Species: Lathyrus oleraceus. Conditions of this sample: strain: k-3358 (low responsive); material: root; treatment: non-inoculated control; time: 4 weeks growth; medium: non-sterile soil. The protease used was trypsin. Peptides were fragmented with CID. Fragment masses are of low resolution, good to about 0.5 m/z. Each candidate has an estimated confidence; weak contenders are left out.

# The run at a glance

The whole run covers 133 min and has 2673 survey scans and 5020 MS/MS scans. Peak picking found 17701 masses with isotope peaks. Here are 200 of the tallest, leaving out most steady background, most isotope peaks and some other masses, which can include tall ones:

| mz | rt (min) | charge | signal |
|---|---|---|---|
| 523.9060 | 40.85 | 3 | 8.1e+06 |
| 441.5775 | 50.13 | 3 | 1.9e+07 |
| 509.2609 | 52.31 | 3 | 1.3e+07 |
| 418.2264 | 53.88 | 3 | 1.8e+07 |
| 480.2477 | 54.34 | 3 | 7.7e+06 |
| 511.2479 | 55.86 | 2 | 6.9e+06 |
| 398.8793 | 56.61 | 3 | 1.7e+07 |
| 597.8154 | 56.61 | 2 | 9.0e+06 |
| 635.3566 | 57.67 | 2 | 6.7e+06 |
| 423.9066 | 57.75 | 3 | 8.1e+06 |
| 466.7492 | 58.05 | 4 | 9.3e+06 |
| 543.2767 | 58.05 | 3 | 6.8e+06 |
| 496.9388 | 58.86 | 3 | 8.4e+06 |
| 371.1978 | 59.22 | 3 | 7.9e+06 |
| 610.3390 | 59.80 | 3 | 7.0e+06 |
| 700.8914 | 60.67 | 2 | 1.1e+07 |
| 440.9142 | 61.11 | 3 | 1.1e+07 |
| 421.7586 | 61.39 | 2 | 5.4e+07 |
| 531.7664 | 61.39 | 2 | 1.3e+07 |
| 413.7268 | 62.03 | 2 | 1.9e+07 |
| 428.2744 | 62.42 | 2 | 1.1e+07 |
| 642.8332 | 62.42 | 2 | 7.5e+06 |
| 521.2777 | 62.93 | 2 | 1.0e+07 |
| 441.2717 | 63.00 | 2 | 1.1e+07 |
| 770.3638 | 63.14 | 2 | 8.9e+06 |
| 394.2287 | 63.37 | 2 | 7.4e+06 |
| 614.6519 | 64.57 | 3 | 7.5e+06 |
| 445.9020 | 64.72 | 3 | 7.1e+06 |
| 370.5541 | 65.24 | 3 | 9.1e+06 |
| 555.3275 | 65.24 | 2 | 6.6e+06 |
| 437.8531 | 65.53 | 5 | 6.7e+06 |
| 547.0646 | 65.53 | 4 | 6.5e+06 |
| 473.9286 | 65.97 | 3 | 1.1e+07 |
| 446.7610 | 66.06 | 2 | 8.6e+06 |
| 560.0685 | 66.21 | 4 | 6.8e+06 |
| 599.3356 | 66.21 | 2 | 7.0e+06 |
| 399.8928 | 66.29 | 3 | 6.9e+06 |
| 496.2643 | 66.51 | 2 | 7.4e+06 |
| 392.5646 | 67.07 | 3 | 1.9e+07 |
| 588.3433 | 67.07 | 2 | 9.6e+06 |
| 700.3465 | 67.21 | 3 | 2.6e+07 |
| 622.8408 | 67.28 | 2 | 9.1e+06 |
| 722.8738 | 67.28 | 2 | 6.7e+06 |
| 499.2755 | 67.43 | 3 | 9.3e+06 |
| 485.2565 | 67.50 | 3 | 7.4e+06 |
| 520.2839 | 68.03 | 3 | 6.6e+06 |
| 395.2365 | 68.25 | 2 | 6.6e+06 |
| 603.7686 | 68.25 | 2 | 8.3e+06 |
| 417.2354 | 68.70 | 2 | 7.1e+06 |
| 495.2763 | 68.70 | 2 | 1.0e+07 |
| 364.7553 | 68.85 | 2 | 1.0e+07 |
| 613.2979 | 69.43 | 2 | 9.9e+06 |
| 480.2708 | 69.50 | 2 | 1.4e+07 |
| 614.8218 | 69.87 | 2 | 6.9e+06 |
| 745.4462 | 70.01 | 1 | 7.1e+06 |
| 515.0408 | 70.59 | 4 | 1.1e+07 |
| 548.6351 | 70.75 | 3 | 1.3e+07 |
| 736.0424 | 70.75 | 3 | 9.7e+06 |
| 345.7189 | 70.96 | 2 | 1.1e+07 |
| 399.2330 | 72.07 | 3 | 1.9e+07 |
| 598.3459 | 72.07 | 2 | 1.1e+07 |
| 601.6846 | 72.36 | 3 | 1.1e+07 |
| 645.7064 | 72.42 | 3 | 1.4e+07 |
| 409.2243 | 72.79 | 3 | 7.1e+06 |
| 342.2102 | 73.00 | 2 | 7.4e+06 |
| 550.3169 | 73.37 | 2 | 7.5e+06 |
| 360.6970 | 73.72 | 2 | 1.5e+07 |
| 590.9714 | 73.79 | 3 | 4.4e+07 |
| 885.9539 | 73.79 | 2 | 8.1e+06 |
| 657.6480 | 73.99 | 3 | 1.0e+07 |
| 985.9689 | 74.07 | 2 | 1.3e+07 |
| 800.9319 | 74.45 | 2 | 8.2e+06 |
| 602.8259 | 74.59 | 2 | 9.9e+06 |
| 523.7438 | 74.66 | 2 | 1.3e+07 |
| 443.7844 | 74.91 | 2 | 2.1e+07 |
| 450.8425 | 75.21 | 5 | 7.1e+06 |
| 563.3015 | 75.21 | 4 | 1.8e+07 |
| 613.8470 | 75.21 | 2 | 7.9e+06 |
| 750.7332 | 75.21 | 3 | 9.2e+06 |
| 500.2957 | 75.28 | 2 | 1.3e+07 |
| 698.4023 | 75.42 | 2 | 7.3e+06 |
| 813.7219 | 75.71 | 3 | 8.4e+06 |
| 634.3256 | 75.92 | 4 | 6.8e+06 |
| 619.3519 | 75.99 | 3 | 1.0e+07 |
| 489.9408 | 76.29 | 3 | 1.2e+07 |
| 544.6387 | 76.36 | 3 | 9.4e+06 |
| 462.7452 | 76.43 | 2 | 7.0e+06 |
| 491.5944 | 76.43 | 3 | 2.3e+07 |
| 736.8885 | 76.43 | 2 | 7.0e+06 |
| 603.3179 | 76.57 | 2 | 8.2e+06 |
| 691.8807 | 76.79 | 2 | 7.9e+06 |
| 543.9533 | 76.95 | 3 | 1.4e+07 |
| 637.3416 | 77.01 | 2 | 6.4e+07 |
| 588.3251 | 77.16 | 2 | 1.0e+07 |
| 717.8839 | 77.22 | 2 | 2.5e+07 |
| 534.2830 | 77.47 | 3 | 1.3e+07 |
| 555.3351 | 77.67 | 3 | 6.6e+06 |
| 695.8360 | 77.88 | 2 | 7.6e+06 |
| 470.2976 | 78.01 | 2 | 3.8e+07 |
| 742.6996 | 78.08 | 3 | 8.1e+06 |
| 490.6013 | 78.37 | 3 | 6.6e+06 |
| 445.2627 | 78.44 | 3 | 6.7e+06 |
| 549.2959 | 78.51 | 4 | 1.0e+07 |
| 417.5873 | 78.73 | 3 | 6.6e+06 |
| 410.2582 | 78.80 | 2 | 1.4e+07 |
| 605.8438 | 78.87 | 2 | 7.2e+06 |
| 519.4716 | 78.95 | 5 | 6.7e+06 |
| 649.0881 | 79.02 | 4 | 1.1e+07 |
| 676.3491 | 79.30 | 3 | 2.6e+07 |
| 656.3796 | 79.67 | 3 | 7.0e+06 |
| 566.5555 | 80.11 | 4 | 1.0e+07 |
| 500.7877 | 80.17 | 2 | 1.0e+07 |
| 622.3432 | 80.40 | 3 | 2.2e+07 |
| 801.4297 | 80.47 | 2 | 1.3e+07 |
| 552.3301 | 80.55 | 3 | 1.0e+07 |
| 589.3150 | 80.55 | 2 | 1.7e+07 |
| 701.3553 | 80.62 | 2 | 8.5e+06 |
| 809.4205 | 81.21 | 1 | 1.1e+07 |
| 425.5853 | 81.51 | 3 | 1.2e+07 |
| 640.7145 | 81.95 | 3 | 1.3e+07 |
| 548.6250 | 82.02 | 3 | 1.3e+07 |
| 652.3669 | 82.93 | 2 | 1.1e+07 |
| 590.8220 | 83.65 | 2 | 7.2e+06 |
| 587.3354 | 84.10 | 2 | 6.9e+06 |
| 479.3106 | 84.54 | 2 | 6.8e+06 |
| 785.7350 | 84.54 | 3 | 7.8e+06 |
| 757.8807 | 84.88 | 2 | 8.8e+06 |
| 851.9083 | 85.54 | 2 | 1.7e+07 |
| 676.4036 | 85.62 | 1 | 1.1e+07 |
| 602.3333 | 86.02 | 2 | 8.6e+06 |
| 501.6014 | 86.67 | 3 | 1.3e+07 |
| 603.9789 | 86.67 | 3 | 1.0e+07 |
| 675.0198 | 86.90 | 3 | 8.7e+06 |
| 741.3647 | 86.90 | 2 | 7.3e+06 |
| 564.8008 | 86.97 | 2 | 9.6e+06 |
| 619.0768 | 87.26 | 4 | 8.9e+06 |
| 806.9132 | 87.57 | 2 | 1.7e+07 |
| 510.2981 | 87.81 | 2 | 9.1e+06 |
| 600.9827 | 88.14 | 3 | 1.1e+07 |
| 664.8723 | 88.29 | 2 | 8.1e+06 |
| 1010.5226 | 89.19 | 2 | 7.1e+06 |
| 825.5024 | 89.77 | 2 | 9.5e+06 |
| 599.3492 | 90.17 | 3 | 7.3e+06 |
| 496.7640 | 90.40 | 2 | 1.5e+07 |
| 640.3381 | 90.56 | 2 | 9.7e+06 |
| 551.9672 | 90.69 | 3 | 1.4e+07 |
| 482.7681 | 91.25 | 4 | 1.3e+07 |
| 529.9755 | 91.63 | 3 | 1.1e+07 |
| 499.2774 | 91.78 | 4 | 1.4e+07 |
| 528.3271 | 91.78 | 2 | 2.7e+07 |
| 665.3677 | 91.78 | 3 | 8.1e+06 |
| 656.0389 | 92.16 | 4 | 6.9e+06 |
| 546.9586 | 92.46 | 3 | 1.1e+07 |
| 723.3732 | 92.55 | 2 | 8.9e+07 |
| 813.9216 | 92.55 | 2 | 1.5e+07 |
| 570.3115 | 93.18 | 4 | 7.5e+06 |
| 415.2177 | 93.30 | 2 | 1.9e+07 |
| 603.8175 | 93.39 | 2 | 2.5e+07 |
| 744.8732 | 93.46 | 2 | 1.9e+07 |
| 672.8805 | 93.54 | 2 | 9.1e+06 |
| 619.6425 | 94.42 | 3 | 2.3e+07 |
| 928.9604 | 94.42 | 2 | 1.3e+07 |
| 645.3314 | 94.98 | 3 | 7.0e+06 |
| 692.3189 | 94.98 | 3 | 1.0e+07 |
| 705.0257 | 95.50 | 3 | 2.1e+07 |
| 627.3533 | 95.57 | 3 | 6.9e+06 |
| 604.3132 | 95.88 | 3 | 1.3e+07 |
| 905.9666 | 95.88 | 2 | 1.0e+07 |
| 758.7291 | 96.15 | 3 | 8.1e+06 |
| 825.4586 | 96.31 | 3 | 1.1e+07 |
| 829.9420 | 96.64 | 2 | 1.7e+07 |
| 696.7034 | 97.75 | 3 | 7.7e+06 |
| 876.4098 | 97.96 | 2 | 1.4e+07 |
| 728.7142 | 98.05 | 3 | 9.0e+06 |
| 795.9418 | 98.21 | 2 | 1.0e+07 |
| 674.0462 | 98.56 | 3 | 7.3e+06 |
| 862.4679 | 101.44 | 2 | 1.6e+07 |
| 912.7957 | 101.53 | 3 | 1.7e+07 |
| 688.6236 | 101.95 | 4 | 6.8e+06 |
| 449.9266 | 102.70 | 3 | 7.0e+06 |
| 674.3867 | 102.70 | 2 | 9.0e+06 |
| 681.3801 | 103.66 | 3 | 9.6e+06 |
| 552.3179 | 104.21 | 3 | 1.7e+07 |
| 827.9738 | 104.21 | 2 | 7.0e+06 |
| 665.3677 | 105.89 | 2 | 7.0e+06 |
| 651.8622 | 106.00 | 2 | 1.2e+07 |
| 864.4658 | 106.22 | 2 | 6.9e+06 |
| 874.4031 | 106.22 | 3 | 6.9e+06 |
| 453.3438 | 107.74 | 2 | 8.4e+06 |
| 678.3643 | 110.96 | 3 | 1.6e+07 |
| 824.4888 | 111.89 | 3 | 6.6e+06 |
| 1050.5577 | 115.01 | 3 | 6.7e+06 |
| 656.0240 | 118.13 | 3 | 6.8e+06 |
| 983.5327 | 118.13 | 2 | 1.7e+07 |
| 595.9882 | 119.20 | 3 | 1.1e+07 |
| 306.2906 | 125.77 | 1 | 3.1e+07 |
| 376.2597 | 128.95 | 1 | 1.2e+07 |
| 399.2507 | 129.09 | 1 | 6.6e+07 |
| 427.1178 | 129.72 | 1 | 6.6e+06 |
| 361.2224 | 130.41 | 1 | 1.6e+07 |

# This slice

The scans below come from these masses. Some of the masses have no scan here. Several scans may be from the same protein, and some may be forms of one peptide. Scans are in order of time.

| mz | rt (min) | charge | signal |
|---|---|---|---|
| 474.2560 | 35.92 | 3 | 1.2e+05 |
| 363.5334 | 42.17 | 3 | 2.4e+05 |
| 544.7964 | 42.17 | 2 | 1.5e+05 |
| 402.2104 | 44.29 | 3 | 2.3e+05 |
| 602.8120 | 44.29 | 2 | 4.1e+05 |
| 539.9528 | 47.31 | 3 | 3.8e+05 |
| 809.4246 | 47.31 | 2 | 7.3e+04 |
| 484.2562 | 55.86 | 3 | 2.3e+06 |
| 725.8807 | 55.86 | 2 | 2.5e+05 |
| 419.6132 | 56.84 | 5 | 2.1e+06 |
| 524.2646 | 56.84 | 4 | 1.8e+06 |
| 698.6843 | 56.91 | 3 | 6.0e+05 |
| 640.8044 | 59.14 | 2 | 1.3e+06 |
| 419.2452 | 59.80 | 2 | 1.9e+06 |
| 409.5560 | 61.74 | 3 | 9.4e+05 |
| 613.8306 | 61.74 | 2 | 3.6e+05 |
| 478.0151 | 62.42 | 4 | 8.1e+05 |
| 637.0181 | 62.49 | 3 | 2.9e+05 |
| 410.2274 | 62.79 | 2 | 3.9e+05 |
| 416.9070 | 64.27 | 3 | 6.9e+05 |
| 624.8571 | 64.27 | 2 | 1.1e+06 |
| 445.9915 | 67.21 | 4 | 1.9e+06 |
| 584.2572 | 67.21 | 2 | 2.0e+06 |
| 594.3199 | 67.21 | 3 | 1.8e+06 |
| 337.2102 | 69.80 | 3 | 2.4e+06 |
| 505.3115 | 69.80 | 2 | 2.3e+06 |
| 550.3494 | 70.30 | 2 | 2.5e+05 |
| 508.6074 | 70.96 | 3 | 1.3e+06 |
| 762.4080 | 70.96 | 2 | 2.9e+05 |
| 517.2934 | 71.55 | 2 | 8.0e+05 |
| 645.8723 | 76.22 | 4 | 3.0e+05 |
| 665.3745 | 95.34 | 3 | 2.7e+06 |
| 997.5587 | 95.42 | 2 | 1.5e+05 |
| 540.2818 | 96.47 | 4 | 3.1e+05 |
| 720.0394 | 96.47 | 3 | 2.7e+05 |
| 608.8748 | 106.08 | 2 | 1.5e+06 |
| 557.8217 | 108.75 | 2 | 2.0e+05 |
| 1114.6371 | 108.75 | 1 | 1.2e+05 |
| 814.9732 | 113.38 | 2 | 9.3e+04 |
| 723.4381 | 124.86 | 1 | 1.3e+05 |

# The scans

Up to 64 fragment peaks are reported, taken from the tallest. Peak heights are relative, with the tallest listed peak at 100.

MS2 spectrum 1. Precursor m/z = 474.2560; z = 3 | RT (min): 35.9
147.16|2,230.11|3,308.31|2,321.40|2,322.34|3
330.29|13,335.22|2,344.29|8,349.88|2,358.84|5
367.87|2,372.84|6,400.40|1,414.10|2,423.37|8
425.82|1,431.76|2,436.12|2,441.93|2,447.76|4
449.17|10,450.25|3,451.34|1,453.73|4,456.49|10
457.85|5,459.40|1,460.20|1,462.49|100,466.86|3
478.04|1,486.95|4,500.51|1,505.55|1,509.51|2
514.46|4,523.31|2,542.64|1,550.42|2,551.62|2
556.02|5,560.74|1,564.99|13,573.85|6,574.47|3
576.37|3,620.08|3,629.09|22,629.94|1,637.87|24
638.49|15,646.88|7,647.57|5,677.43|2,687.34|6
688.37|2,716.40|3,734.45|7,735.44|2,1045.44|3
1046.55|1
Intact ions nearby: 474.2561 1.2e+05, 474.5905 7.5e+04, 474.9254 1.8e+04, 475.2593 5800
Fragment assignments: 147.16 -> y1, 330.29 -> y6-18^2+, 344.29 -> b5^2+, 372.84 -> b6^2+, 423.37 -> b7^2+, 449.17 -> b3, 450.25 -> b3 13C, 457.85 -> b8-18^2+, 466.86 -> b8^2+, 486.95 -> y9^2+, 564.99 -> b10-18^2+, 573.85 -> b10^2+, 576.37 -> y5, 629.09 -> b11-18^2+ or y11^2+, 637.87 -> b11^2+, 677.43 -> y6, 687.34 -> b5, 688.37 -> b5 13C, 734.45 -> y7, 735.44 -> y7 13C, 1045.44 -> b9, 1046.55 -> b9 13C
Sequences that fit:
1) YRETHGTSITKK (very high)
From: Annexin (KIW84_044884, A0A9D4XMD3)

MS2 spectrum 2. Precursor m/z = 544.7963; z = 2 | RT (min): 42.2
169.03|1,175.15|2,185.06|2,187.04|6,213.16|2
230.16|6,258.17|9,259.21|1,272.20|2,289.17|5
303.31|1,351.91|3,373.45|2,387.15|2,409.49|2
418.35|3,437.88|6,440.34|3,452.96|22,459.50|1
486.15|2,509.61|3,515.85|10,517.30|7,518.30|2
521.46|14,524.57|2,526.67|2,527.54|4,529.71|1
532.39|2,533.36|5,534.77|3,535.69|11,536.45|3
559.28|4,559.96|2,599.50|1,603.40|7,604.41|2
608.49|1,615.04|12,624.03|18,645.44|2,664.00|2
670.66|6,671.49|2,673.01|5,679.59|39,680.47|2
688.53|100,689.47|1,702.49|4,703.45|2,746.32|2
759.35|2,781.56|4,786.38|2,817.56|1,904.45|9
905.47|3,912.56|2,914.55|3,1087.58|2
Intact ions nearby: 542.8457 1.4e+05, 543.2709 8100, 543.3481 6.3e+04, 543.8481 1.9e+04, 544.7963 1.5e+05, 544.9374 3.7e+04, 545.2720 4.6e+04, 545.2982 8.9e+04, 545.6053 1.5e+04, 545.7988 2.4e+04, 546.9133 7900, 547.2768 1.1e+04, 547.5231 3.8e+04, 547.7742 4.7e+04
Fragment assignments: 175.15 -> y1, 185.06 -> b2, 351.91 -> y5^2+, 440.34 -> y3, 452.96 -> y7^2+, 509.61 -> y8^2+, 535.69 -> p-18^2+, 603.40 -> y4, 604.41 -> y4 13C, 702.49 -> y5, 703.45 -> y5 13C, 786.38 -> b7, 904.45 -> y7, 905.47 -> y7 13C, 914.55 -> b8
Sequences that fit:
1) AISDVYHKR (very high)
From: Annexin (KIW84_044884, A0A9D4XMD3)

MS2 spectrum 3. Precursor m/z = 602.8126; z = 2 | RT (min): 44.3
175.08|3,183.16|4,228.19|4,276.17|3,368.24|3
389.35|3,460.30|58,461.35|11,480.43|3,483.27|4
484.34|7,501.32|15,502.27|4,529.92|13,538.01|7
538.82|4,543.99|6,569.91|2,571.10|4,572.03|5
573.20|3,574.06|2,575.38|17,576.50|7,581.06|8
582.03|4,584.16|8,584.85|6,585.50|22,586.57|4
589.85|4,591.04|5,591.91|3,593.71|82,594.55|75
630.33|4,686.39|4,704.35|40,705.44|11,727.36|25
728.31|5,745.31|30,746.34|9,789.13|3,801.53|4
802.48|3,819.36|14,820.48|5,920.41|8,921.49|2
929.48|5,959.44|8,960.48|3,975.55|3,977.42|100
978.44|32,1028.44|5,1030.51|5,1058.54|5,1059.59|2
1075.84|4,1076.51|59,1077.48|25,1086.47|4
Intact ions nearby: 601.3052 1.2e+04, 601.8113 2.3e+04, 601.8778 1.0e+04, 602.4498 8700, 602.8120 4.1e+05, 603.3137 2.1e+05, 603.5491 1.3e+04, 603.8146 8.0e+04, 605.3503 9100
Fragment assignments: 175.08 -> y1, 228.19 -> b2, 276.17 -> y2, 368.24 -> b4-18, 389.35 -> y3, 460.30 -> y4, 461.35 -> y4 13C, 483.27 -> b5-18, 501.32 -> b5, 502.27 -> b5 13C, 529.92 -> y10-18^2+, 575.38 -> y5, 576.50 -> y5 13C, 593.71 -> p-18^2+, 630.33 -> b6, 686.39 -> y6-18, 704.35 -> y6, 705.44 -> y6 13C, 727.36 -> b7-18, 745.31 -> b7, 746.34 -> b7 13C, 819.36 -> y7, 820.48 -> y7 13C, 920.41 -> y8, 921.49 -> y8 13C, 929.48 -> b9, 959.44 -> y9-18, 977.42 -> y9, 978.44 -> y9 13C, 1030.51 -> b10, 1058.54 -> y10-18, 1059.59 -> y10-18 13C, 1076.51 -> y10, 1077.48 -> y10 13C
Sequences that fit:
1) KVGTDEDALTR (very high)
From: Annexin (KIW84_044884, A0A9D4XMD3)

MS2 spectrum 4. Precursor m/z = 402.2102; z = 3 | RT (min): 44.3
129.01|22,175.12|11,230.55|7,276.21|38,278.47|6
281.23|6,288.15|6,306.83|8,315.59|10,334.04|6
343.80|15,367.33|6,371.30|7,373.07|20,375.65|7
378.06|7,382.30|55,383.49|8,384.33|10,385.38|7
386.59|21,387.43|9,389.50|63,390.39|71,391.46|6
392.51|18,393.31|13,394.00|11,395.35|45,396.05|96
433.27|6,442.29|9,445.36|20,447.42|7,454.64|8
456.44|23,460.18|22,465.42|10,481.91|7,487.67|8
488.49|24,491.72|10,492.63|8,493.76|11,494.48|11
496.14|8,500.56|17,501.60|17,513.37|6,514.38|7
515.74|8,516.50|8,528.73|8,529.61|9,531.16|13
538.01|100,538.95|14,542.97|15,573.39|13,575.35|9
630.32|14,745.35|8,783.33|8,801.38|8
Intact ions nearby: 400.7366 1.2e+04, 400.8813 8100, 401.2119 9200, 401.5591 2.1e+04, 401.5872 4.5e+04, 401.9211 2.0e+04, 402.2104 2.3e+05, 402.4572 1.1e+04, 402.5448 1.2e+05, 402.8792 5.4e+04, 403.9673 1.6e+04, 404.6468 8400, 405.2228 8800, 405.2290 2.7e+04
Same neutral mass as scan 3, at another charge and at about the same time. Recurring here: that scan's b6, b7, y1, y2, y3 and y5.
Fragment assignments: 175.12 -> y1, 276.21 -> y2, 288.15 -> y5^2+, 371.30 -> y3-18, 389.50 -> y3, 465.42 -> b9^2+, 515.74 -> b10^2+, 575.35 -> y5, 630.32 -> b6, 745.35 -> b7
Sequences that fit:
1) KVGTDEDALTR (very high)
From: Annexin (KIW84_044884, A0A9D4XMD3)

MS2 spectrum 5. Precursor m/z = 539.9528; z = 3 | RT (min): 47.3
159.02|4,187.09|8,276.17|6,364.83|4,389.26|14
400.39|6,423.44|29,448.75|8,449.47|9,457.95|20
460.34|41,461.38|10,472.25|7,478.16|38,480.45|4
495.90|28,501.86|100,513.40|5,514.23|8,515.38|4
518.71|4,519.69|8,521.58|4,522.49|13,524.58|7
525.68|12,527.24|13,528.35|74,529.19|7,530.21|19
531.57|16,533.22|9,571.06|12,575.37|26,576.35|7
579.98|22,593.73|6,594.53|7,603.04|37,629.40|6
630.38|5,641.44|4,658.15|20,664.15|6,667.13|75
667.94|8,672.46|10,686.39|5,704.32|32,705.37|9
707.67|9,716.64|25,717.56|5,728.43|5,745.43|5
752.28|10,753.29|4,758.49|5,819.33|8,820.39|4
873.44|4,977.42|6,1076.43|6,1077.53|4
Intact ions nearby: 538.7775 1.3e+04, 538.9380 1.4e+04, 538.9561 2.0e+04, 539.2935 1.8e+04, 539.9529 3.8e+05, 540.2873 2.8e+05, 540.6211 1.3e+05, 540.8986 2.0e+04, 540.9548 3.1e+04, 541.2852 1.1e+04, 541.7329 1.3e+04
Against scan 3, this peptide measures about 413.23 Da heavier. The peaks in common include that scan's y2, y3, y4, y5, y6, y7, y9 and y10. Moved by the same mass: scan 3's b2 to 641.44 (b6 here).
Fragment assignments: 159.02 -> a2, 187.09 -> b2, 276.17 -> y2, 389.26 -> y3, 400.39 -> b8^2+, 457.95 -> b9^2+, 460.34 -> y4, 461.38 -> y4 13C, 478.16 -> y13^3+, 501.86 -> y14^3+, 522.49 -> b10^2+, 571.06 -> b11-18^2+, 575.37 -> y5, 576.35 -> y5 13C, 579.98 -> b11^2+, 603.04 -> y11^2+, 641.44 -> b6, 667.13 -> y12^2+, 686.39 -> y6-18, 704.32 -> y6, 705.37 -> y6 13C, 716.64 -> y13^2+, 752.28 -> y14^2+, 819.33 -> y7, 820.39 -> y7 13C, 977.42 -> y9, 1076.43 -> y10, 1077.53 -> y10 13C
Sequences that fit:
1) DAVKKVGTDEDALTR (very high)
From: Annexin (KIW84_044884, A0A9D4XMD3)

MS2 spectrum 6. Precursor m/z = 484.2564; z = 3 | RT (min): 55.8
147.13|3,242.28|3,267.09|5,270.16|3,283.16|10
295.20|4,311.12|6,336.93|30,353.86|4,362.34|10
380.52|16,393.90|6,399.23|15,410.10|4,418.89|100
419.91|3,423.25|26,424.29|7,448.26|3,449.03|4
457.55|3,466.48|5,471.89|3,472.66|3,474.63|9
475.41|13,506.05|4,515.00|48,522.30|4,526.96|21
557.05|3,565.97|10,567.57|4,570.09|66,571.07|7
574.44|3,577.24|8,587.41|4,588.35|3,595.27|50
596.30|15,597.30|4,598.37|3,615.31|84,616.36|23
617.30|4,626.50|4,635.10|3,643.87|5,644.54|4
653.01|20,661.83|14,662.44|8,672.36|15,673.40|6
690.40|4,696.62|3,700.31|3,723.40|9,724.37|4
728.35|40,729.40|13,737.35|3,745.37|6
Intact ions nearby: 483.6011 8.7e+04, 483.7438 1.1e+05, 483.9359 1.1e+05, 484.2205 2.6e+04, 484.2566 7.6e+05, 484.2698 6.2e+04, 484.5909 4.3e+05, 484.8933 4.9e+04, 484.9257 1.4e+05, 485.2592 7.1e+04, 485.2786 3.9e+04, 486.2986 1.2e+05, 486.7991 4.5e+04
Fragment assignments: 147.13 -> y1, 270.16 -> b2, 362.34 -> y6^2+, 399.23 -> b3, 418.89 -> y7^2+, 423.25 -> y3, 424.29 -> y3 13C, 515.00 -> b9^2+, 526.96 -> y9^2+, 577.24 -> y5-18, 595.27 -> y5, 596.30 -> y5 13C, 615.31 -> b5, 616.36 -> b5 13C, 653.01 -> b11^2+, 723.40 -> y6, 724.37 -> y6 13C, 728.35 -> b6, 729.40 -> b6 13C
Sequences that fit:
1) RLESELKGDFEK (very high)
From: Annexin (KIW84_044884, A0A9D4XMD3)

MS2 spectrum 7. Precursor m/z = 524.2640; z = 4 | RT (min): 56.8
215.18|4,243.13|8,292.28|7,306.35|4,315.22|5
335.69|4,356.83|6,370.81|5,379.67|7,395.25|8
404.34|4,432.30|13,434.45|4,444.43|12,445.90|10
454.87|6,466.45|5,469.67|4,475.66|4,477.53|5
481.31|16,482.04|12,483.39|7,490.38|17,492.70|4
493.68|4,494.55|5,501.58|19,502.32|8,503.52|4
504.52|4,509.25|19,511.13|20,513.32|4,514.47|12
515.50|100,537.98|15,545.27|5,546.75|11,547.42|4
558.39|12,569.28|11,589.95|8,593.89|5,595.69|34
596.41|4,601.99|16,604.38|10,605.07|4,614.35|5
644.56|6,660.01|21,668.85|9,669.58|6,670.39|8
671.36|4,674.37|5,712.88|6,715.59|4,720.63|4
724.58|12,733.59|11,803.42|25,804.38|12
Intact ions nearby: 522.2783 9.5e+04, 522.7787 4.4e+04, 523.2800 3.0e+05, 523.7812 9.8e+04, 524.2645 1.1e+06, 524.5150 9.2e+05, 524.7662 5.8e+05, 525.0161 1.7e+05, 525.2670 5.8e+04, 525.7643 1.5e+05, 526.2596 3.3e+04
Fragment assignments: 292.28 -> b2, 444.43 -> b7^2+, 490.38 -> y9^2+, 546.75 -> y10^2+, 558.39 -> b9^2+, 569.28 -> y5, 593.89 -> b10^2+, 601.99 -> y16^3+, 604.38 -> y11^2+, 660.01 -> y12-18^2+, 668.85 -> y12^2+, 670.39 -> y6, 671.36 -> y6 13C, 712.88 -> b12^2+, 733.59 -> y13^2+
Sequences that fit:
1) YKHSLEEDLATHTSGHLR (very high)
From: Annexin (KIW84_044884, A0A9D4XMD3)

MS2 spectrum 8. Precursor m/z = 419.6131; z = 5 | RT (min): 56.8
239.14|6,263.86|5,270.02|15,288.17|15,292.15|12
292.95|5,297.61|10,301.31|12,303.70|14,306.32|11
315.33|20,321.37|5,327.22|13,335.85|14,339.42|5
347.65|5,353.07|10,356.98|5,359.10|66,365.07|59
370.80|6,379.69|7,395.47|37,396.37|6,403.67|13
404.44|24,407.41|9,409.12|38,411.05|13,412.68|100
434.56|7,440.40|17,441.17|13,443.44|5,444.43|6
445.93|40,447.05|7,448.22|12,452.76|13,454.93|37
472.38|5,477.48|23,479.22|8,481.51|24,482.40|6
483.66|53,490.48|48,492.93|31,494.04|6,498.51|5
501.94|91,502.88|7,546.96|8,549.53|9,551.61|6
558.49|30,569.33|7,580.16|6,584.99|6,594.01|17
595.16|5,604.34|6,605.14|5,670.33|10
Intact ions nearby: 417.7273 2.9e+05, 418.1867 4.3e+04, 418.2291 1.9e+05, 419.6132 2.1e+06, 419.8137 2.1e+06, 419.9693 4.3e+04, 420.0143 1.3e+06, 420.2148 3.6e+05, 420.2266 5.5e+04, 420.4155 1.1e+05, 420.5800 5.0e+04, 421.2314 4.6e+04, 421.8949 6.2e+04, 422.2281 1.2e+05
The same neutral mass as scan 7, in a different charge state and at about the same time. Recurring here: that scan's b2, b9^2+, b10^2+, y5, y6, y9^2+, y10^2+ and y11^2+.
Fragment assignments: 288.17 -> y2, 292.15 -> b2, 315.33 -> b5^2+, 335.85 -> y6^2+, 365.07 -> y10^3+, 404.44 -> y7^2+, 454.93 -> y8^2+, 490.48 -> y9^2+, 501.94 -> b8^2+, 546.96 -> y10^2+, 558.49 -> b9^2+, 569.33 -> y5, 594.01 -> b10^2+, 604.34 -> y11^2+, 670.33 -> y6
Sequences that fit:
1) YKHSLEEDLATHTSGHLR (very high)
From: Annexin (KIW84_044884, A0A9D4XMD3)

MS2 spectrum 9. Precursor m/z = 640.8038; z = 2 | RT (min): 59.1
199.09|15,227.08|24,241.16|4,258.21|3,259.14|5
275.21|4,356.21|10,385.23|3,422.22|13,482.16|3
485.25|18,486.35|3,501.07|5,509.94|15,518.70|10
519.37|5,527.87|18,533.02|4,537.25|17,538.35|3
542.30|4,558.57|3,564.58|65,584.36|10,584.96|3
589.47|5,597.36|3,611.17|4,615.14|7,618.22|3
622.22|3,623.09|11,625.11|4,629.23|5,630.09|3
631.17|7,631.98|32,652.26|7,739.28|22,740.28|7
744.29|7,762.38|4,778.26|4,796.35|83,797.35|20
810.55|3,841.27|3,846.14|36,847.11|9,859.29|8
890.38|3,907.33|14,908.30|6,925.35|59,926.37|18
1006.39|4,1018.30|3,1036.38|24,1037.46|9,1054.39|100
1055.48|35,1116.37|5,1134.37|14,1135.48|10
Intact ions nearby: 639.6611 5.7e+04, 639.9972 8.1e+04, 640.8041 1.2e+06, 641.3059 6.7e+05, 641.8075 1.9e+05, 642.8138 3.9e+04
Fragment assignments: 199.09 -> a2, 227.08 -> b2, 258.21 -> y2-17, 275.21 -> y2, 356.21 -> b3, 422.22 -> y3, 485.25 -> b4, 486.35 -> b4 13C, 518.70 -> y9-18^2+, 527.87 -> y9^2+, 537.25 -> y4, 538.35 -> y4 13C, 542.30 -> b5, 584.36 -> y10^2+, 629.23 -> b6, 631.98 -> p-18^2+, 652.26 -> y5, 739.28 -> y6, 740.28 -> y6 13C, 744.29 -> b7, 778.26 -> y7-18, 796.35 -> y7, 797.35 -> y7 13C, 841.27 -> b8-18, 859.29 -> b8, 907.33 -> y8-18, 925.35 -> y8, 926.37 -> y8 13C, 1006.39 -> b9, 1036.38 -> y9-18, 1037.46 -> y9-18 13C, 1054.39 -> y9, 1055.48 -> y9 13C, 1116.37 -> b10-18, 1134.37 -> b10, 1135.48 -> b10 13C
Sequences that fit:
1) LLEEGSDDFQK (very high)
From: Annexin (KIW84_044884, A0A9D4XMD3)

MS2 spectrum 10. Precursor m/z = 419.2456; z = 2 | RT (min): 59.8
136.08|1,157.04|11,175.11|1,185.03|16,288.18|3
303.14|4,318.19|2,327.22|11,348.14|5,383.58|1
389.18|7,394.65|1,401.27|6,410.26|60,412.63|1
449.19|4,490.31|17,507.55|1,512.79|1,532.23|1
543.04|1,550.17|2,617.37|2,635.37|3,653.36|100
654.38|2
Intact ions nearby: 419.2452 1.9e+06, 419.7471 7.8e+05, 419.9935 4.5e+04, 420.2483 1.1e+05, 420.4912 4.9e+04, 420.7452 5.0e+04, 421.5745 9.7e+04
Fragment assignments: 157.04 -> a2 or y1-18, 175.11 -> y1, 185.03 -> b2, 288.18 -> y2, 327.22 -> y5^2+, 348.14 -> b3, 389.18 -> y3, 410.26 -> p-18^2+, 449.19 -> b4, 490.31 -> y4, 653.36 -> y5, 654.38 -> y5 13C
Sequences that fit:
1) ALYTTIR (very high)
From: Annexin (KIW84_044884, A0A9D4XMD3)

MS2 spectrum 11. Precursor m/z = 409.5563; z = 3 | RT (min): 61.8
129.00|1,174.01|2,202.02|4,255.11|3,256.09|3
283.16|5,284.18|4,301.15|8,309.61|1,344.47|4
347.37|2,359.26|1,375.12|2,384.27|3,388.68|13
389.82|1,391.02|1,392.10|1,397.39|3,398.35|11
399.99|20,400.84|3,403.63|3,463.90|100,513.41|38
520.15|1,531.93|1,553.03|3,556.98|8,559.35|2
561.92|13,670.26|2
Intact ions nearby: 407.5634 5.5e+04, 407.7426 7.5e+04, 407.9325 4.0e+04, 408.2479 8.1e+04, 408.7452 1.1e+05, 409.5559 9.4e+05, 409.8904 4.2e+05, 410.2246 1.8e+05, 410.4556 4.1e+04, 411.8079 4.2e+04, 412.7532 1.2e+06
Fragment assignments: 202.02 -> b2, 283.16 -> b3-18, 301.15 -> b3, 397.39 -> b7-18^2+, 398.35 -> b4 or y4-18, 403.63 -> p-18^3+, 463.90 -> y8^2+, 513.41 -> y9^2+, 556.98 -> y10^2+
Sequences that fit:
1) NSVPFEHVVAK (very high)
From: Annexin (KIW84_044884, A0A9D4XMD3)

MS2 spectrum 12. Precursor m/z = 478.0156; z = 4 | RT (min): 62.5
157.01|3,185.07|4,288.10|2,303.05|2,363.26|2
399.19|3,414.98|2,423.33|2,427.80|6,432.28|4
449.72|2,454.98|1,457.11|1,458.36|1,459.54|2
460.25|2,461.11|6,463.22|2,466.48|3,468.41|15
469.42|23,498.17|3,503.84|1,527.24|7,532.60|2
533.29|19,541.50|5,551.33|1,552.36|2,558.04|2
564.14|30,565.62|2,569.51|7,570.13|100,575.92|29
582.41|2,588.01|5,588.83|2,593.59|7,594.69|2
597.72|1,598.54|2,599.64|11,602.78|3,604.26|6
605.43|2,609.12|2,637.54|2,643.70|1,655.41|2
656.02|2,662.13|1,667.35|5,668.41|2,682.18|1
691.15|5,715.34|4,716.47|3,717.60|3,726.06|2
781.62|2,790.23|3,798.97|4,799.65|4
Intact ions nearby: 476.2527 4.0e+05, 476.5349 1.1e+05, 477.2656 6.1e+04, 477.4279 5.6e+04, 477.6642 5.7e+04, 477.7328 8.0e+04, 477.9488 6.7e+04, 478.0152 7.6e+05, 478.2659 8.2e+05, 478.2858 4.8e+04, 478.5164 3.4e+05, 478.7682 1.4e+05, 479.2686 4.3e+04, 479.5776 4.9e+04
Fragment assignments: 185.07 -> b2, 533.29 -> y14^3+, 541.50 -> y9^2+, 570.13 -> y15-18^3+ or y15-17^3+, 575.92 -> y15^3+, 599.64 -> y16^3+, 604.26 -> b11^2+, 691.15 -> y12^2+, 715.34 -> b7, 798.97 -> y14^2+
Sequences that fit:
1) LAQSEADILHEAVKEKK (very high)
From: Annexin (KIW84_044884, A0A9D4XMD3)

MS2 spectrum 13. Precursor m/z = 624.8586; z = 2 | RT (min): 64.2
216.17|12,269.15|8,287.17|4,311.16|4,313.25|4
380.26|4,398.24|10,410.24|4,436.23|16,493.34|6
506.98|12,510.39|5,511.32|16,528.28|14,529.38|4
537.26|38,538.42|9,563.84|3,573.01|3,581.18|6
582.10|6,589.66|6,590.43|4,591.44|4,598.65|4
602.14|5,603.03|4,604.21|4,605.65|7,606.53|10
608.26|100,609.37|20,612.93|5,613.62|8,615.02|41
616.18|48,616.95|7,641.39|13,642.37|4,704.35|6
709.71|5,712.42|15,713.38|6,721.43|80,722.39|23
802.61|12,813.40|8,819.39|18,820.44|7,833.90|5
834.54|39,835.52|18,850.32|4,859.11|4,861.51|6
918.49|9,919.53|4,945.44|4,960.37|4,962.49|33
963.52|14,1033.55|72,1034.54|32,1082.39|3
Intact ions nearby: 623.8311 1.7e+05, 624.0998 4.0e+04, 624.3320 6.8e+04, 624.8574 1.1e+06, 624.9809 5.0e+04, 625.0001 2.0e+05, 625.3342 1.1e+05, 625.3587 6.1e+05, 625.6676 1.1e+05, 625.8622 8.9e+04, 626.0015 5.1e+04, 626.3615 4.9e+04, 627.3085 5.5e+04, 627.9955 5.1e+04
Fragment assignments: 216.17 -> b2, 269.15 -> b3-18, 287.17 -> b3, 398.24 -> b4-17, 436.23 -> y3, 510.39 -> b5-18, 511.32 -> b5-17, 528.28 -> b5, 529.38 -> b5 13C, 537.26 -> y4, 538.42 -> y4 13C, 608.26 -> y5, 609.37 -> y5 13C, 616.18 -> p-18^2+, 641.39 -> b6, 642.37 -> b6 13C, 704.35 -> y6-17, 712.42 -> b7, 713.38 -> b7 13C, 721.43 -> y6, 722.39 -> y6 13C, 813.40 -> b8, 834.54 -> y7, 835.52 -> y7 13C, 945.44 -> y8-17, 962.49 -> y8, 963.52 -> y8 13C, 1033.55 -> y9, 1034.54 -> y9 13C
Sequences that fit:
1) SKAQLIATFNR (very high)
From: Annexin (KIW84_044884, A0A9D4XMD3)

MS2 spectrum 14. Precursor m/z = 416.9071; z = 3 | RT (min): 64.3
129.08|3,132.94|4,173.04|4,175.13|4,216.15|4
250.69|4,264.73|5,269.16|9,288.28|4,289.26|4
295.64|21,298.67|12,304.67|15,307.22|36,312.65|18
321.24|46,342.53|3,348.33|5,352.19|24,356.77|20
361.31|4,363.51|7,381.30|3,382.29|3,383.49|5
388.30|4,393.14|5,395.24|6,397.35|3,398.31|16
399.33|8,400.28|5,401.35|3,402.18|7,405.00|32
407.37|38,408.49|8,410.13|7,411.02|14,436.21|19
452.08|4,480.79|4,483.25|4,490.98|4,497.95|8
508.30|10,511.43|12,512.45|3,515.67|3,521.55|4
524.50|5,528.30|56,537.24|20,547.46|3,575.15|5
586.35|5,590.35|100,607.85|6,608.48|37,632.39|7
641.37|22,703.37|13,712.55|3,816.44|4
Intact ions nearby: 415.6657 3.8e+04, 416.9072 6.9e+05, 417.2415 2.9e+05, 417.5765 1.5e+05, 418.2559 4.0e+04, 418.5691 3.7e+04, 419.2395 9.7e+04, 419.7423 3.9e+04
The same neutral mass as scan 13, in a different charge state and at about the same time. Recurring here: scan 13's b2, b5, b6, b7, y3, y4 and y5.
Fragment assignments: 175.13 -> y1, 216.15 -> b2, 264.73 -> b5^2+, 269.16 -> b3-18 or y4^2+, 289.26 -> y2, 295.64 -> y5-18^2+, 304.67 -> y5^2+, 312.65 -> b6-17^2+ or b6-18^2+, 321.24 -> b6^2+, 352.19 -> y6-18^2+, 356.77 -> b7^2+, 361.31 -> y6^2+, 398.31 -> b8-18^2+ or b4-17, 407.37 -> b8^2+, 411.02 -> p-18^3+, 436.21 -> y3, 480.79 -> b9^2+, 508.30 -> y9-18^2+, 528.30 -> b5, 537.24 -> y4, 608.48 -> y5, 641.37 -> b6, 703.37 -> y6-18, 712.55 -> b7
Sequences that fit:
1) SKAQLIATFNR (very high)
From: Annexin (KIW84_044884, A0A9D4XMD3)

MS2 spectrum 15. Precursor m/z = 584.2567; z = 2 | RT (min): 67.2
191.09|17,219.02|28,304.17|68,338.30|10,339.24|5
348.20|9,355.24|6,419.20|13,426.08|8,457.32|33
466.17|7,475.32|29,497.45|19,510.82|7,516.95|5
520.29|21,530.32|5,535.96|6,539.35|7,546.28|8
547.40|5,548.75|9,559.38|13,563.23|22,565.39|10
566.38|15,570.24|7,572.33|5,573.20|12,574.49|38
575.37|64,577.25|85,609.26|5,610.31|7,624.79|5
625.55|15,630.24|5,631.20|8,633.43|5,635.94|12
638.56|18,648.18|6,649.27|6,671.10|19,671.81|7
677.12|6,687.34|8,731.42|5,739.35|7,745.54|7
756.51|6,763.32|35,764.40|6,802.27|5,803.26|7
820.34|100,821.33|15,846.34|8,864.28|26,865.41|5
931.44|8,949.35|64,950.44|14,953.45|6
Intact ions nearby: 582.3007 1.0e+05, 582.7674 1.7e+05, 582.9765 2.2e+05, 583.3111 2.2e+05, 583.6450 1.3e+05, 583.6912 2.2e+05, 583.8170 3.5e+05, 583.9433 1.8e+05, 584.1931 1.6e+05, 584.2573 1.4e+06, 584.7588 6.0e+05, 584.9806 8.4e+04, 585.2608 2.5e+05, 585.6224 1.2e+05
Fragment assignments: 191.09 -> a2, 219.02 -> b2, 304.17 -> y2, 348.20 -> b3, 419.20 -> y3, 475.32 -> y8^2+, 520.29 -> y4, 548.75 -> y9^2+, 563.23 -> a5, 573.20 -> b5-18, 575.37 -> p-18^2+, 577.25 -> y5, 630.24 -> b6-18, 648.18 -> b6, 731.42 -> b7-18, 763.32 -> y6, 764.40 -> y6 13C, 802.27 -> y7-18, 803.26 -> y7-17, 820.34 -> y7, 821.33 -> y7 13C, 846.34 -> b8-18, 864.28 -> b8, 865.41 -> b8 13C, 931.44 -> y8-18, 949.35 -> y8, 950.44 -> y8 13C
Sequences that fit:
1) AFEGWGTDER (very high)
From: Annexin (KIW84_044884, A0A9D4XMD3)

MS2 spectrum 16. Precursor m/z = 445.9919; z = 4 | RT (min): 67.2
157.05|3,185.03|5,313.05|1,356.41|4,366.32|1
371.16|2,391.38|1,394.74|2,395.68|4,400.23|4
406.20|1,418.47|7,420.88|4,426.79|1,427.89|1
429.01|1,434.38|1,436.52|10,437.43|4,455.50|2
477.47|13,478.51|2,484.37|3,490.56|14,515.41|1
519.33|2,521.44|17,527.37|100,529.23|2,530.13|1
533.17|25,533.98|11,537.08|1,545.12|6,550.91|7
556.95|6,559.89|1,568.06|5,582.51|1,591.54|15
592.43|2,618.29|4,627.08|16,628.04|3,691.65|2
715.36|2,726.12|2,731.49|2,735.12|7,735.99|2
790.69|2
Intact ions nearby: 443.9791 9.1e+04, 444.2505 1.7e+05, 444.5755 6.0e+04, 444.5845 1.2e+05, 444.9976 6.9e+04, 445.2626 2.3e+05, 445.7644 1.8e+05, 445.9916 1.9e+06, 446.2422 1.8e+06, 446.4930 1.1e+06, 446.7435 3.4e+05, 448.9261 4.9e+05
Compared with scan 12, the neutral mass is about 128.09 Da lighter. Shared peaks include scan 12's b2 and b7. Moved by the same mass, divided by the ion's charge: scan 12's y9^2+ to 477.47 (y8^2+ here), y12^2+ to 627.08 (y11^2+ here), y14^2+ to 735.12 (y13^2+ here), y14^3+ to 490.56 (y13^3+ here), y15^3+ to 533.17 (y14^3+ here).
Fragment assignments: 185.03 -> b2, 400.23 -> b4, 420.88 -> y7^2+, 477.47 -> y8^2+, 490.56 -> y13^3+, 527.37 -> y14-18^3+ or y14-17^3+, 529.23 -> b5, 533.17 -> y14^3+, 591.54 -> y10^2+, 627.08 -> y11^2+, 691.65 -> y12^2+, 715.36 -> b7, 735.12 -> y13^2+
Sequences that fit:
1) LAQSEADILHEAVKEK (very high)
From: Annexin (KIW84_044884, A0A9D4XMD3)

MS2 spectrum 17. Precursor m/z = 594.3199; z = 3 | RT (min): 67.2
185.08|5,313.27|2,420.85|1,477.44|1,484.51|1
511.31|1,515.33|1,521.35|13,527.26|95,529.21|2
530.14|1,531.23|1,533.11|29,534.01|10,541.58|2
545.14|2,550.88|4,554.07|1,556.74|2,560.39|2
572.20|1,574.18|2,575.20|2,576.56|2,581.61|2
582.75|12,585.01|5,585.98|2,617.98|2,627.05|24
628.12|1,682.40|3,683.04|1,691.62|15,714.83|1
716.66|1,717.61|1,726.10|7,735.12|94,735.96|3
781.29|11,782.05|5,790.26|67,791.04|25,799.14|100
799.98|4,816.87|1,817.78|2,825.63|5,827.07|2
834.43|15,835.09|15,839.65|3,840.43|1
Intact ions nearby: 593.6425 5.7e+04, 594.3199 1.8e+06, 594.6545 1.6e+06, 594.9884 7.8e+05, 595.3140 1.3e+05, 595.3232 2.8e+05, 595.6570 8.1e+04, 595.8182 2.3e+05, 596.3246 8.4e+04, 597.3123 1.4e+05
The same neutral mass as scan 16, in a different charge state and at about the same time. The peaks in common include that scan's b2, b5, y11^2+, y12^2+, y13^2+ and y14^3+.
Fragment assignments: 185.08 -> b2, 313.27 -> b3, 529.21 -> b5, 530.14 -> b5 13C, 533.11 -> y14^3+, 556.74 -> y15^3+, 582.75 -> y10-18^2+ or y10-17^2+, 627.05 -> y11^2+, 682.40 -> y12-18^2+, 691.62 -> y12^2+, 735.12 -> y13^2+, 799.14 -> y14^2+, 817.78 -> b15^2+, 834.43 -> y15^2+
Sequences that fit:
1) LAQSEADILHEAVKEK (very high)
From: Annexin (KIW84_044884, A0A9D4XMD3)

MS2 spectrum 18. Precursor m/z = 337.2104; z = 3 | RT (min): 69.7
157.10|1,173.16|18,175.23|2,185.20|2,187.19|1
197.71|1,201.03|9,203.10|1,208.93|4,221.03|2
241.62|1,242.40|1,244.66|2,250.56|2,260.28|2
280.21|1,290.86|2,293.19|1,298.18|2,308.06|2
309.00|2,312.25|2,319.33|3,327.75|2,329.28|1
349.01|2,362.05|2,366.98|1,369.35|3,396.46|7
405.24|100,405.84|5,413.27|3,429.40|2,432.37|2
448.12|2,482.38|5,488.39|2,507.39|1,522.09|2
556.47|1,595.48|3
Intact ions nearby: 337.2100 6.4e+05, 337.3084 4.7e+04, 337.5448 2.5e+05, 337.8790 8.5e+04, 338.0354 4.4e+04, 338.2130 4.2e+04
Fragment assignments: 173.16 -> a2, 201.03 -> b2, 349.01 -> y6^2+, 369.35 -> y3, 405.24 -> y7^2+, 482.38 -> y4, 595.48 -> y5
Sequences that fit:
1) TVITILGHR (very high)
From: Annexin (KIW84_044884, A0A9D4XMD3)

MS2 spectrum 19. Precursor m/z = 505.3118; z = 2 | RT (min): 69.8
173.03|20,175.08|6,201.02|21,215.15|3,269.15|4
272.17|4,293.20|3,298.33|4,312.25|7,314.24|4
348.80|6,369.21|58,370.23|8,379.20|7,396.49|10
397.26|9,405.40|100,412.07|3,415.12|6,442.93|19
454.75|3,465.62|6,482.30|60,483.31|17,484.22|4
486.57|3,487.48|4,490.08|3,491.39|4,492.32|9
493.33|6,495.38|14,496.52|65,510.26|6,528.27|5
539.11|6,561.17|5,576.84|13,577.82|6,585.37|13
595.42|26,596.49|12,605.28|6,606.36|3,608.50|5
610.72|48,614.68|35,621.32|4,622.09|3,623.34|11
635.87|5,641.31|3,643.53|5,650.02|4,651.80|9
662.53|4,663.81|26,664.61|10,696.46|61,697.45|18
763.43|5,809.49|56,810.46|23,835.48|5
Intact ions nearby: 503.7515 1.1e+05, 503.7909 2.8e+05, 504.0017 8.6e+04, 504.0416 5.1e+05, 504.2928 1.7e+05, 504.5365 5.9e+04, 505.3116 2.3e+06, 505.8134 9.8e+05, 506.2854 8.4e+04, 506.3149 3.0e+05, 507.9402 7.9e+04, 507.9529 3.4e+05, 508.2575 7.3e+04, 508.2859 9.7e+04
Same neutral mass as scan 18, in a different charge state and at about the same time. The peaks in common include scan 18's b2, y3, y4, y5 and y7^2+.
Fragment assignments: 173.03 -> a2, 175.08 -> y1, 201.02 -> b2, 312.25 -> y2, 314.24 -> b3, 369.21 -> y3, 370.23 -> y3 13C, 396.49 -> y7-18^2+, 405.40 -> y7^2+, 454.75 -> y8^2+, 482.30 -> y4, 483.31 -> y4 13C, 496.52 -> p-18^2+, 510.26 -> b5-18, 528.27 -> b5, 595.42 -> y5, 596.49 -> y5 13C, 623.34 -> b6-18, 696.46 -> y6, 697.45 -> y6 13C, 809.49 -> y7, 810.46 -> y7 13C, 835.48 -> b8
Sequences that fit:
1) TVITILGHR (very high)
From: Annexin (KIW84_044884, A0A9D4XMD3)

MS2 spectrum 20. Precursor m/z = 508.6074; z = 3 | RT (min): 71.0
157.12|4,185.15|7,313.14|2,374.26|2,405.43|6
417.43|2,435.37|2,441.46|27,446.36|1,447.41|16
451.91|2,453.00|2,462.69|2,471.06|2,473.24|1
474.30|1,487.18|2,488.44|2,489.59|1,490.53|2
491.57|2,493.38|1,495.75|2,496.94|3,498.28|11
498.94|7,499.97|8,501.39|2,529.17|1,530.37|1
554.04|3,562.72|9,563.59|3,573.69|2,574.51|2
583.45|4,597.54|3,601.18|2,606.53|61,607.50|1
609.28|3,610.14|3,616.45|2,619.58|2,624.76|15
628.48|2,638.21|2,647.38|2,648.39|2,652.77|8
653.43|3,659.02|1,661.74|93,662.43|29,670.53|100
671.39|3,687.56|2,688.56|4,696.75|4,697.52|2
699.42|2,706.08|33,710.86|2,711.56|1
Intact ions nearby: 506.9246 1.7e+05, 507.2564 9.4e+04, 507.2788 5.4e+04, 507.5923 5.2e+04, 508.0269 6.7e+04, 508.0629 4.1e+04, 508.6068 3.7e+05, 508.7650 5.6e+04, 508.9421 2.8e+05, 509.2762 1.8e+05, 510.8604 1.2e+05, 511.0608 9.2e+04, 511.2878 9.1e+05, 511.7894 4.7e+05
Compared with scan 17, the neutral mass is about 257.14 Da lighter. Shared peaks include that scan's b2. Moved by the same mass, divided by the ion's charge: scan 17's y11^2+ to 498.28 (y9^2+ here), y12^2+ to 562.72 (y10^2+ here), y13^2+ to 606.53 (y11^2+ here), y14^2+ to 670.53 (y12^2+ here), y14^3+ to 447.41 (y12^3+ here).
Fragment assignments: 185.15 -> b2, 405.43 -> y7^2+, 441.46 -> y12-18^3+, 447.41 -> y12^3+, 498.28 -> y9^2+, 562.72 -> y10^2+, 606.53 -> y11^2+, 670.53 -> y12^2+, 706.08 -> y13^2+
Sequences that fit:
1) LAQSEADILHEAVK (very high)
From: Annexin (KIW84_044884, A0A9D4XMD3)

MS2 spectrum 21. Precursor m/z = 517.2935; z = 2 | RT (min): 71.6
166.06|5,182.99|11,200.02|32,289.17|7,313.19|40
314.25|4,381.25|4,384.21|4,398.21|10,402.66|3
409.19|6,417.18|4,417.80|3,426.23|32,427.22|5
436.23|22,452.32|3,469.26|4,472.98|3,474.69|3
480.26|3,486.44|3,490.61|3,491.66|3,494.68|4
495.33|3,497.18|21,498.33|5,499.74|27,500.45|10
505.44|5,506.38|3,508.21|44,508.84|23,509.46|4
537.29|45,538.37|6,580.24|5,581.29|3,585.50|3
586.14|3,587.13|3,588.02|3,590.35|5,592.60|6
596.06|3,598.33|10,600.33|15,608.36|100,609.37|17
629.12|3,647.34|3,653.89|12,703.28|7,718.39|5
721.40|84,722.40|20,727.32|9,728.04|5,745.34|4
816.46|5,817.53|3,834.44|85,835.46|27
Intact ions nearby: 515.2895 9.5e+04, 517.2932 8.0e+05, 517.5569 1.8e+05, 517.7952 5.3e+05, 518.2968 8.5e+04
Compared with scan 14, the neutral mass is about 215.13 Da lighter. The peaks in common include scan 14's y2, y3, y4 and y5. Moved by the same mass: scan 14's b5 to 313.19 (b3 here), b6 to 426.23 (b4 here), b7 to 497.18 (b5 here).
Fragment assignments: 182.99 -> b2-17, 200.02 -> b2, 289.17 -> y2, 313.19 -> b3, 426.23 -> b4, 427.22 -> b4 13C, 436.23 -> y3, 480.26 -> b5-17, 497.18 -> b5, 498.33 -> b5 13C, 508.21 -> p-18^2+, 537.29 -> y4, 538.37 -> y4 13C, 590.35 -> y5-18, 598.33 -> b6, 608.36 -> y5, 609.37 -> y5 13C, 721.40 -> y6, 722.40 -> y6 13C, 727.32 -> b7-18, 745.34 -> b7, 816.46 -> y7-18, 834.44 -> y7, 835.46 -> y7 13C
Sequences that fit:
1) AQLIATFNR (very high)
From: Annexin (KIW84_044884, A0A9D4XMD3)

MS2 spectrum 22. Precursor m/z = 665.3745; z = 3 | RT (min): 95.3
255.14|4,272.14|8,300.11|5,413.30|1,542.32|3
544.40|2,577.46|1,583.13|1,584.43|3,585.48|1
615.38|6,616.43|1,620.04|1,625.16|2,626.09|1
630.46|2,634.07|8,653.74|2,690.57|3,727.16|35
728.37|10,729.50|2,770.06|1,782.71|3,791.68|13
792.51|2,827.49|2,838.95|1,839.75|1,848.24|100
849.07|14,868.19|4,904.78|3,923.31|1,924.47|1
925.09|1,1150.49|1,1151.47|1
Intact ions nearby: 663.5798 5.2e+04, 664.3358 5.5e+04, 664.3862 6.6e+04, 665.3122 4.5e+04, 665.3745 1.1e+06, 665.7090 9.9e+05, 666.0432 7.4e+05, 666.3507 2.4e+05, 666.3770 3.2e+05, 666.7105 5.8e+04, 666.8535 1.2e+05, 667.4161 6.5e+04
Fragment assignments: 272.14 -> a2, 300.11 -> b2, 542.32 -> b4, 584.43 -> b10^2+, 615.38 -> y6, 616.43 -> y6 13C, 690.57 -> b12^2+, 727.16 -> y14^2+, 791.68 -> y15^2+, 827.49 -> y8, 848.24 -> y16^2+, 868.19 -> b16^2+, 904.78 -> y17^2+
Sequences that fit:
1) WILEPADRDAVLANVALK (very high)
From: Annexin (KIW84_044884, A0A9D4XMD3)

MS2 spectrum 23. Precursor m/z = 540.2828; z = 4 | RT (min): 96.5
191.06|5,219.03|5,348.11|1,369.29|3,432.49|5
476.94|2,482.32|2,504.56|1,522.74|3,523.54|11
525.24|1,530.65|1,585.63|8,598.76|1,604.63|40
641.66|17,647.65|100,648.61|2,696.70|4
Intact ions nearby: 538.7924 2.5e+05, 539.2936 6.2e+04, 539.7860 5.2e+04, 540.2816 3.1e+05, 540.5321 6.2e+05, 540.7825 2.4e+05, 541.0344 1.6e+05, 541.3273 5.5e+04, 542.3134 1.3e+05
Fragment assignments: 191.06 -> a2, 219.03 -> b2, 369.29 -> y3, 432.49 -> y11^3+, 523.54 -> y14^3+, 585.63 -> y15^3+, 604.63 -> y16^3+, 641.66 -> y17-18^3+, 647.65 -> y17^3+ or y11^2+
Sequences that fit:
1) AFEGWGTDERTVITILGHR (very high)
From: Annexin (KIW84_044884, A0A9D4XMD3)

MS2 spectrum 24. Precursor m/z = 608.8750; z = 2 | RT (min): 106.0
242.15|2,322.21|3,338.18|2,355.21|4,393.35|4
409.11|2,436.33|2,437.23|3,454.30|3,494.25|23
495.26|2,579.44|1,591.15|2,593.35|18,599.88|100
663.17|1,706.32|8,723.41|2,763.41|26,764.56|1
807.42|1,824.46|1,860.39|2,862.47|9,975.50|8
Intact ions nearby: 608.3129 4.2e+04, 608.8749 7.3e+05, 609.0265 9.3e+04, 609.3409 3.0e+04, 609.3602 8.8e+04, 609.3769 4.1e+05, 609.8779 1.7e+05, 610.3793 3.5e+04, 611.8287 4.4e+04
Fragment assignments: 242.15 -> b2, 322.21 -> y2, 338.18 -> b3-17, 355.21 -> b3, 393.35 -> y3, 437.23 -> b4-17, 454.30 -> b4, 494.25 -> y4, 495.26 -> y4 13C, 593.35 -> y5, 599.88 -> p-18^2+, 706.32 -> y6, 723.41 -> b7, 763.41 -> y7, 764.56 -> y7 13C, 807.42 -> b8-17, 824.46 -> b8, 862.47 -> y8, 975.50 -> y9
Sequences that fit:
1) QLLVGLVTAFR (very high)
From: Annexin (KIW84_044884, A0A9D4XMD3)

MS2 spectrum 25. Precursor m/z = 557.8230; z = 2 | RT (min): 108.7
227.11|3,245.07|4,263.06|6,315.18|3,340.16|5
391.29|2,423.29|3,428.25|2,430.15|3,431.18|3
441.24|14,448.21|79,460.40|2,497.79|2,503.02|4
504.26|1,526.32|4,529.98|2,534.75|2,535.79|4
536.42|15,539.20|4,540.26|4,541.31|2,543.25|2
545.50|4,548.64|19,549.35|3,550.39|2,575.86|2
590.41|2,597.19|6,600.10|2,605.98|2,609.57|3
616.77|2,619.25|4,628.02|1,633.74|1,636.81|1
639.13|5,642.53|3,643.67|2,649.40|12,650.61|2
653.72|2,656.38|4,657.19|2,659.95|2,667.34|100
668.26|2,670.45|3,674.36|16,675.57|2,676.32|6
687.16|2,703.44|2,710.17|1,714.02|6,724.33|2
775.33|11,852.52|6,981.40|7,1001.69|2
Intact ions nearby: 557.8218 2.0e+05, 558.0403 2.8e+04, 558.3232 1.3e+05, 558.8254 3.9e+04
Fragment assignments: 227.11 -> b2, 245.07 -> y2-18, 263.06 -> y2, 340.16 -> b3, 423.29 -> b4-18, 430.15 -> y4-18, 431.18 -> y4-17, 441.24 -> b4, 448.21 -> y4, 526.32 -> a5, 536.42 -> b5-18, 548.64 -> p-18^2+, 649.40 -> b6-18, 656.38 -> y6-18, 667.34 -> b6, 668.26 -> b6 13C, 674.36 -> y6, 724.33 -> b7, 775.33 -> y7, 852.52 -> b8, 981.40 -> b9
Sequences that fit:
1) LLLTLLGQED (very high)
From: Annexin (KIW84_044884, A0A9D4XMD3)

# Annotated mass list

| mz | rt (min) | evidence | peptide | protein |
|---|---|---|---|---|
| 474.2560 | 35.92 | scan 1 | YRETHGTSITKK | Annexin (A0A9D4XMD3) |
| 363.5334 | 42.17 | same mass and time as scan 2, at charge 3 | AISDVYHKR | Annexin (A0A9D4XMD3) |
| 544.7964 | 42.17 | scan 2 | AISDVYHKR | Annexin (A0A9D4XMD3) |
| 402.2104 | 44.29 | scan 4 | KVGTDEDALTR | Annexin (A0A9D4XMD3) |
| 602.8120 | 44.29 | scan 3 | KVGTDEDALTR | Annexin (A0A9D4XMD3) |
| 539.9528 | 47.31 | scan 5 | DAVKKVGTDEDALTR | Annexin (A0A9D4XMD3) |
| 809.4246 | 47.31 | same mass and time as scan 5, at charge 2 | DAVKKVGTDEDALTR | Annexin (A0A9D4XMD3) |
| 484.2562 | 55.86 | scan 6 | RLESELKGDFEK | Annexin (A0A9D4XMD3) |
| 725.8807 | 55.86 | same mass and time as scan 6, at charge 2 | RLESELKGDFEK | Annexin (A0A9D4XMD3) |
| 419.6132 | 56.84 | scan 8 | YKHSLEEDLATHTSGHLR | Annexin (A0A9D4XMD3) |
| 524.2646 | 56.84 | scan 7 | YKHSLEEDLATHTSGHLR | Annexin (A0A9D4XMD3) |
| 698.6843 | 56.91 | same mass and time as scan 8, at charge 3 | YKHSLEEDLATHTSGHLR | Annexin (A0A9D4XMD3) |
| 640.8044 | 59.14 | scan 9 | LLEEGSDDFQK | Annexin (A0A9D4XMD3) |
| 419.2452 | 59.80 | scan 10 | ALYTTIR | Annexin (A0A9D4XMD3) |
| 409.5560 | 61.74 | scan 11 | NSVPFEHVVAK | Annexin (A0A9D4XMD3) |
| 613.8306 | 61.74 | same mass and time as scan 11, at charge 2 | NSVPFEHVVAK | Annexin (A0A9D4XMD3) |
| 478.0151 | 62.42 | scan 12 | LAQSEADILHEAVKEKK | Annexin (A0A9D4XMD3) |
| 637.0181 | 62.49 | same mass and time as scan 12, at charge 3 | LAQSEADILHEAVKEKK | Annexin (A0A9D4XMD3) |
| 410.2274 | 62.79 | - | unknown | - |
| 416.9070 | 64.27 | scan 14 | SKAQLIATFNR | Annexin (A0A9D4XMD3) |
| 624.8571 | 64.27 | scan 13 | SKAQLIATFNR | Annexin (A0A9D4XMD3) |
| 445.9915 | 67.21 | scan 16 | LAQSEADILHEAVKEK | Annexin (A0A9D4XMD3) |
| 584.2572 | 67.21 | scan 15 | AFEGWGTDER | Annexin (A0A9D4XMD3) |
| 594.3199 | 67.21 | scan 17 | LAQSEADILHEAVKEK | Annexin (A0A9D4XMD3) |
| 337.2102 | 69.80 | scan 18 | TVITILGHR | Annexin (A0A9D4XMD3) |
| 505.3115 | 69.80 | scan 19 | TVITILGHR | Annexin (A0A9D4XMD3) |
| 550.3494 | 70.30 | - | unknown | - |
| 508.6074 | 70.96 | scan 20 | LAQSEADILHEAVK | Annexin (A0A9D4XMD3) |
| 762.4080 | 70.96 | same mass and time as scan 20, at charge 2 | LAQSEADILHEAVK | Annexin (A0A9D4XMD3) |
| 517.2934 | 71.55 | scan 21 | AQLIATFNR | Annexin (A0A9D4XMD3) |
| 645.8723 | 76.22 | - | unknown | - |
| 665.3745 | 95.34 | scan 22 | WILEPADRDAVLANVALK | Annexin (A0A9D4XMD3) |
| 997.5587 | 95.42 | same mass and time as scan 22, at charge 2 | WILEPADRDAVLANVALK | Annexin (A0A9D4XMD3) |
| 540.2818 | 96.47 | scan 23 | AFEGWGTDERTVITILGHR | Annexin (A0A9D4XMD3) |
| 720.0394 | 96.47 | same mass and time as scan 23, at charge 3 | AFEGWGTDERTVITILGHR | Annexin (A0A9D4XMD3) |
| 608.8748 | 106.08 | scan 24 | QLLVGLVTAFR | Annexin (A0A9D4XMD3) |
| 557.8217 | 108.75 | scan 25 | LLLTLLGQED | Annexin (A0A9D4XMD3) |
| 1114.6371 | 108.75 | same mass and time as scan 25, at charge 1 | LLLTLLGQED | Annexin (A0A9D4XMD3) |
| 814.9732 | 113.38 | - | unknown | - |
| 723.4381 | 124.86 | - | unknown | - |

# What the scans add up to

- Scans 1, 2, 3, 4, 5, 6, 7, 8, 9, 10, 11, 12, 13, 14, 15, 16, 17, 18, 19, 20, 21, 22, 23, 24 and 25: 20 peptides of Annexin (KIW84_044884, A0A9D4XMD3). These scans cover residues 22-40, 63-74, 79-96, 127-155, 165-181, 195-235, 250-264, 276-295 and 304-313 of its 313 residues.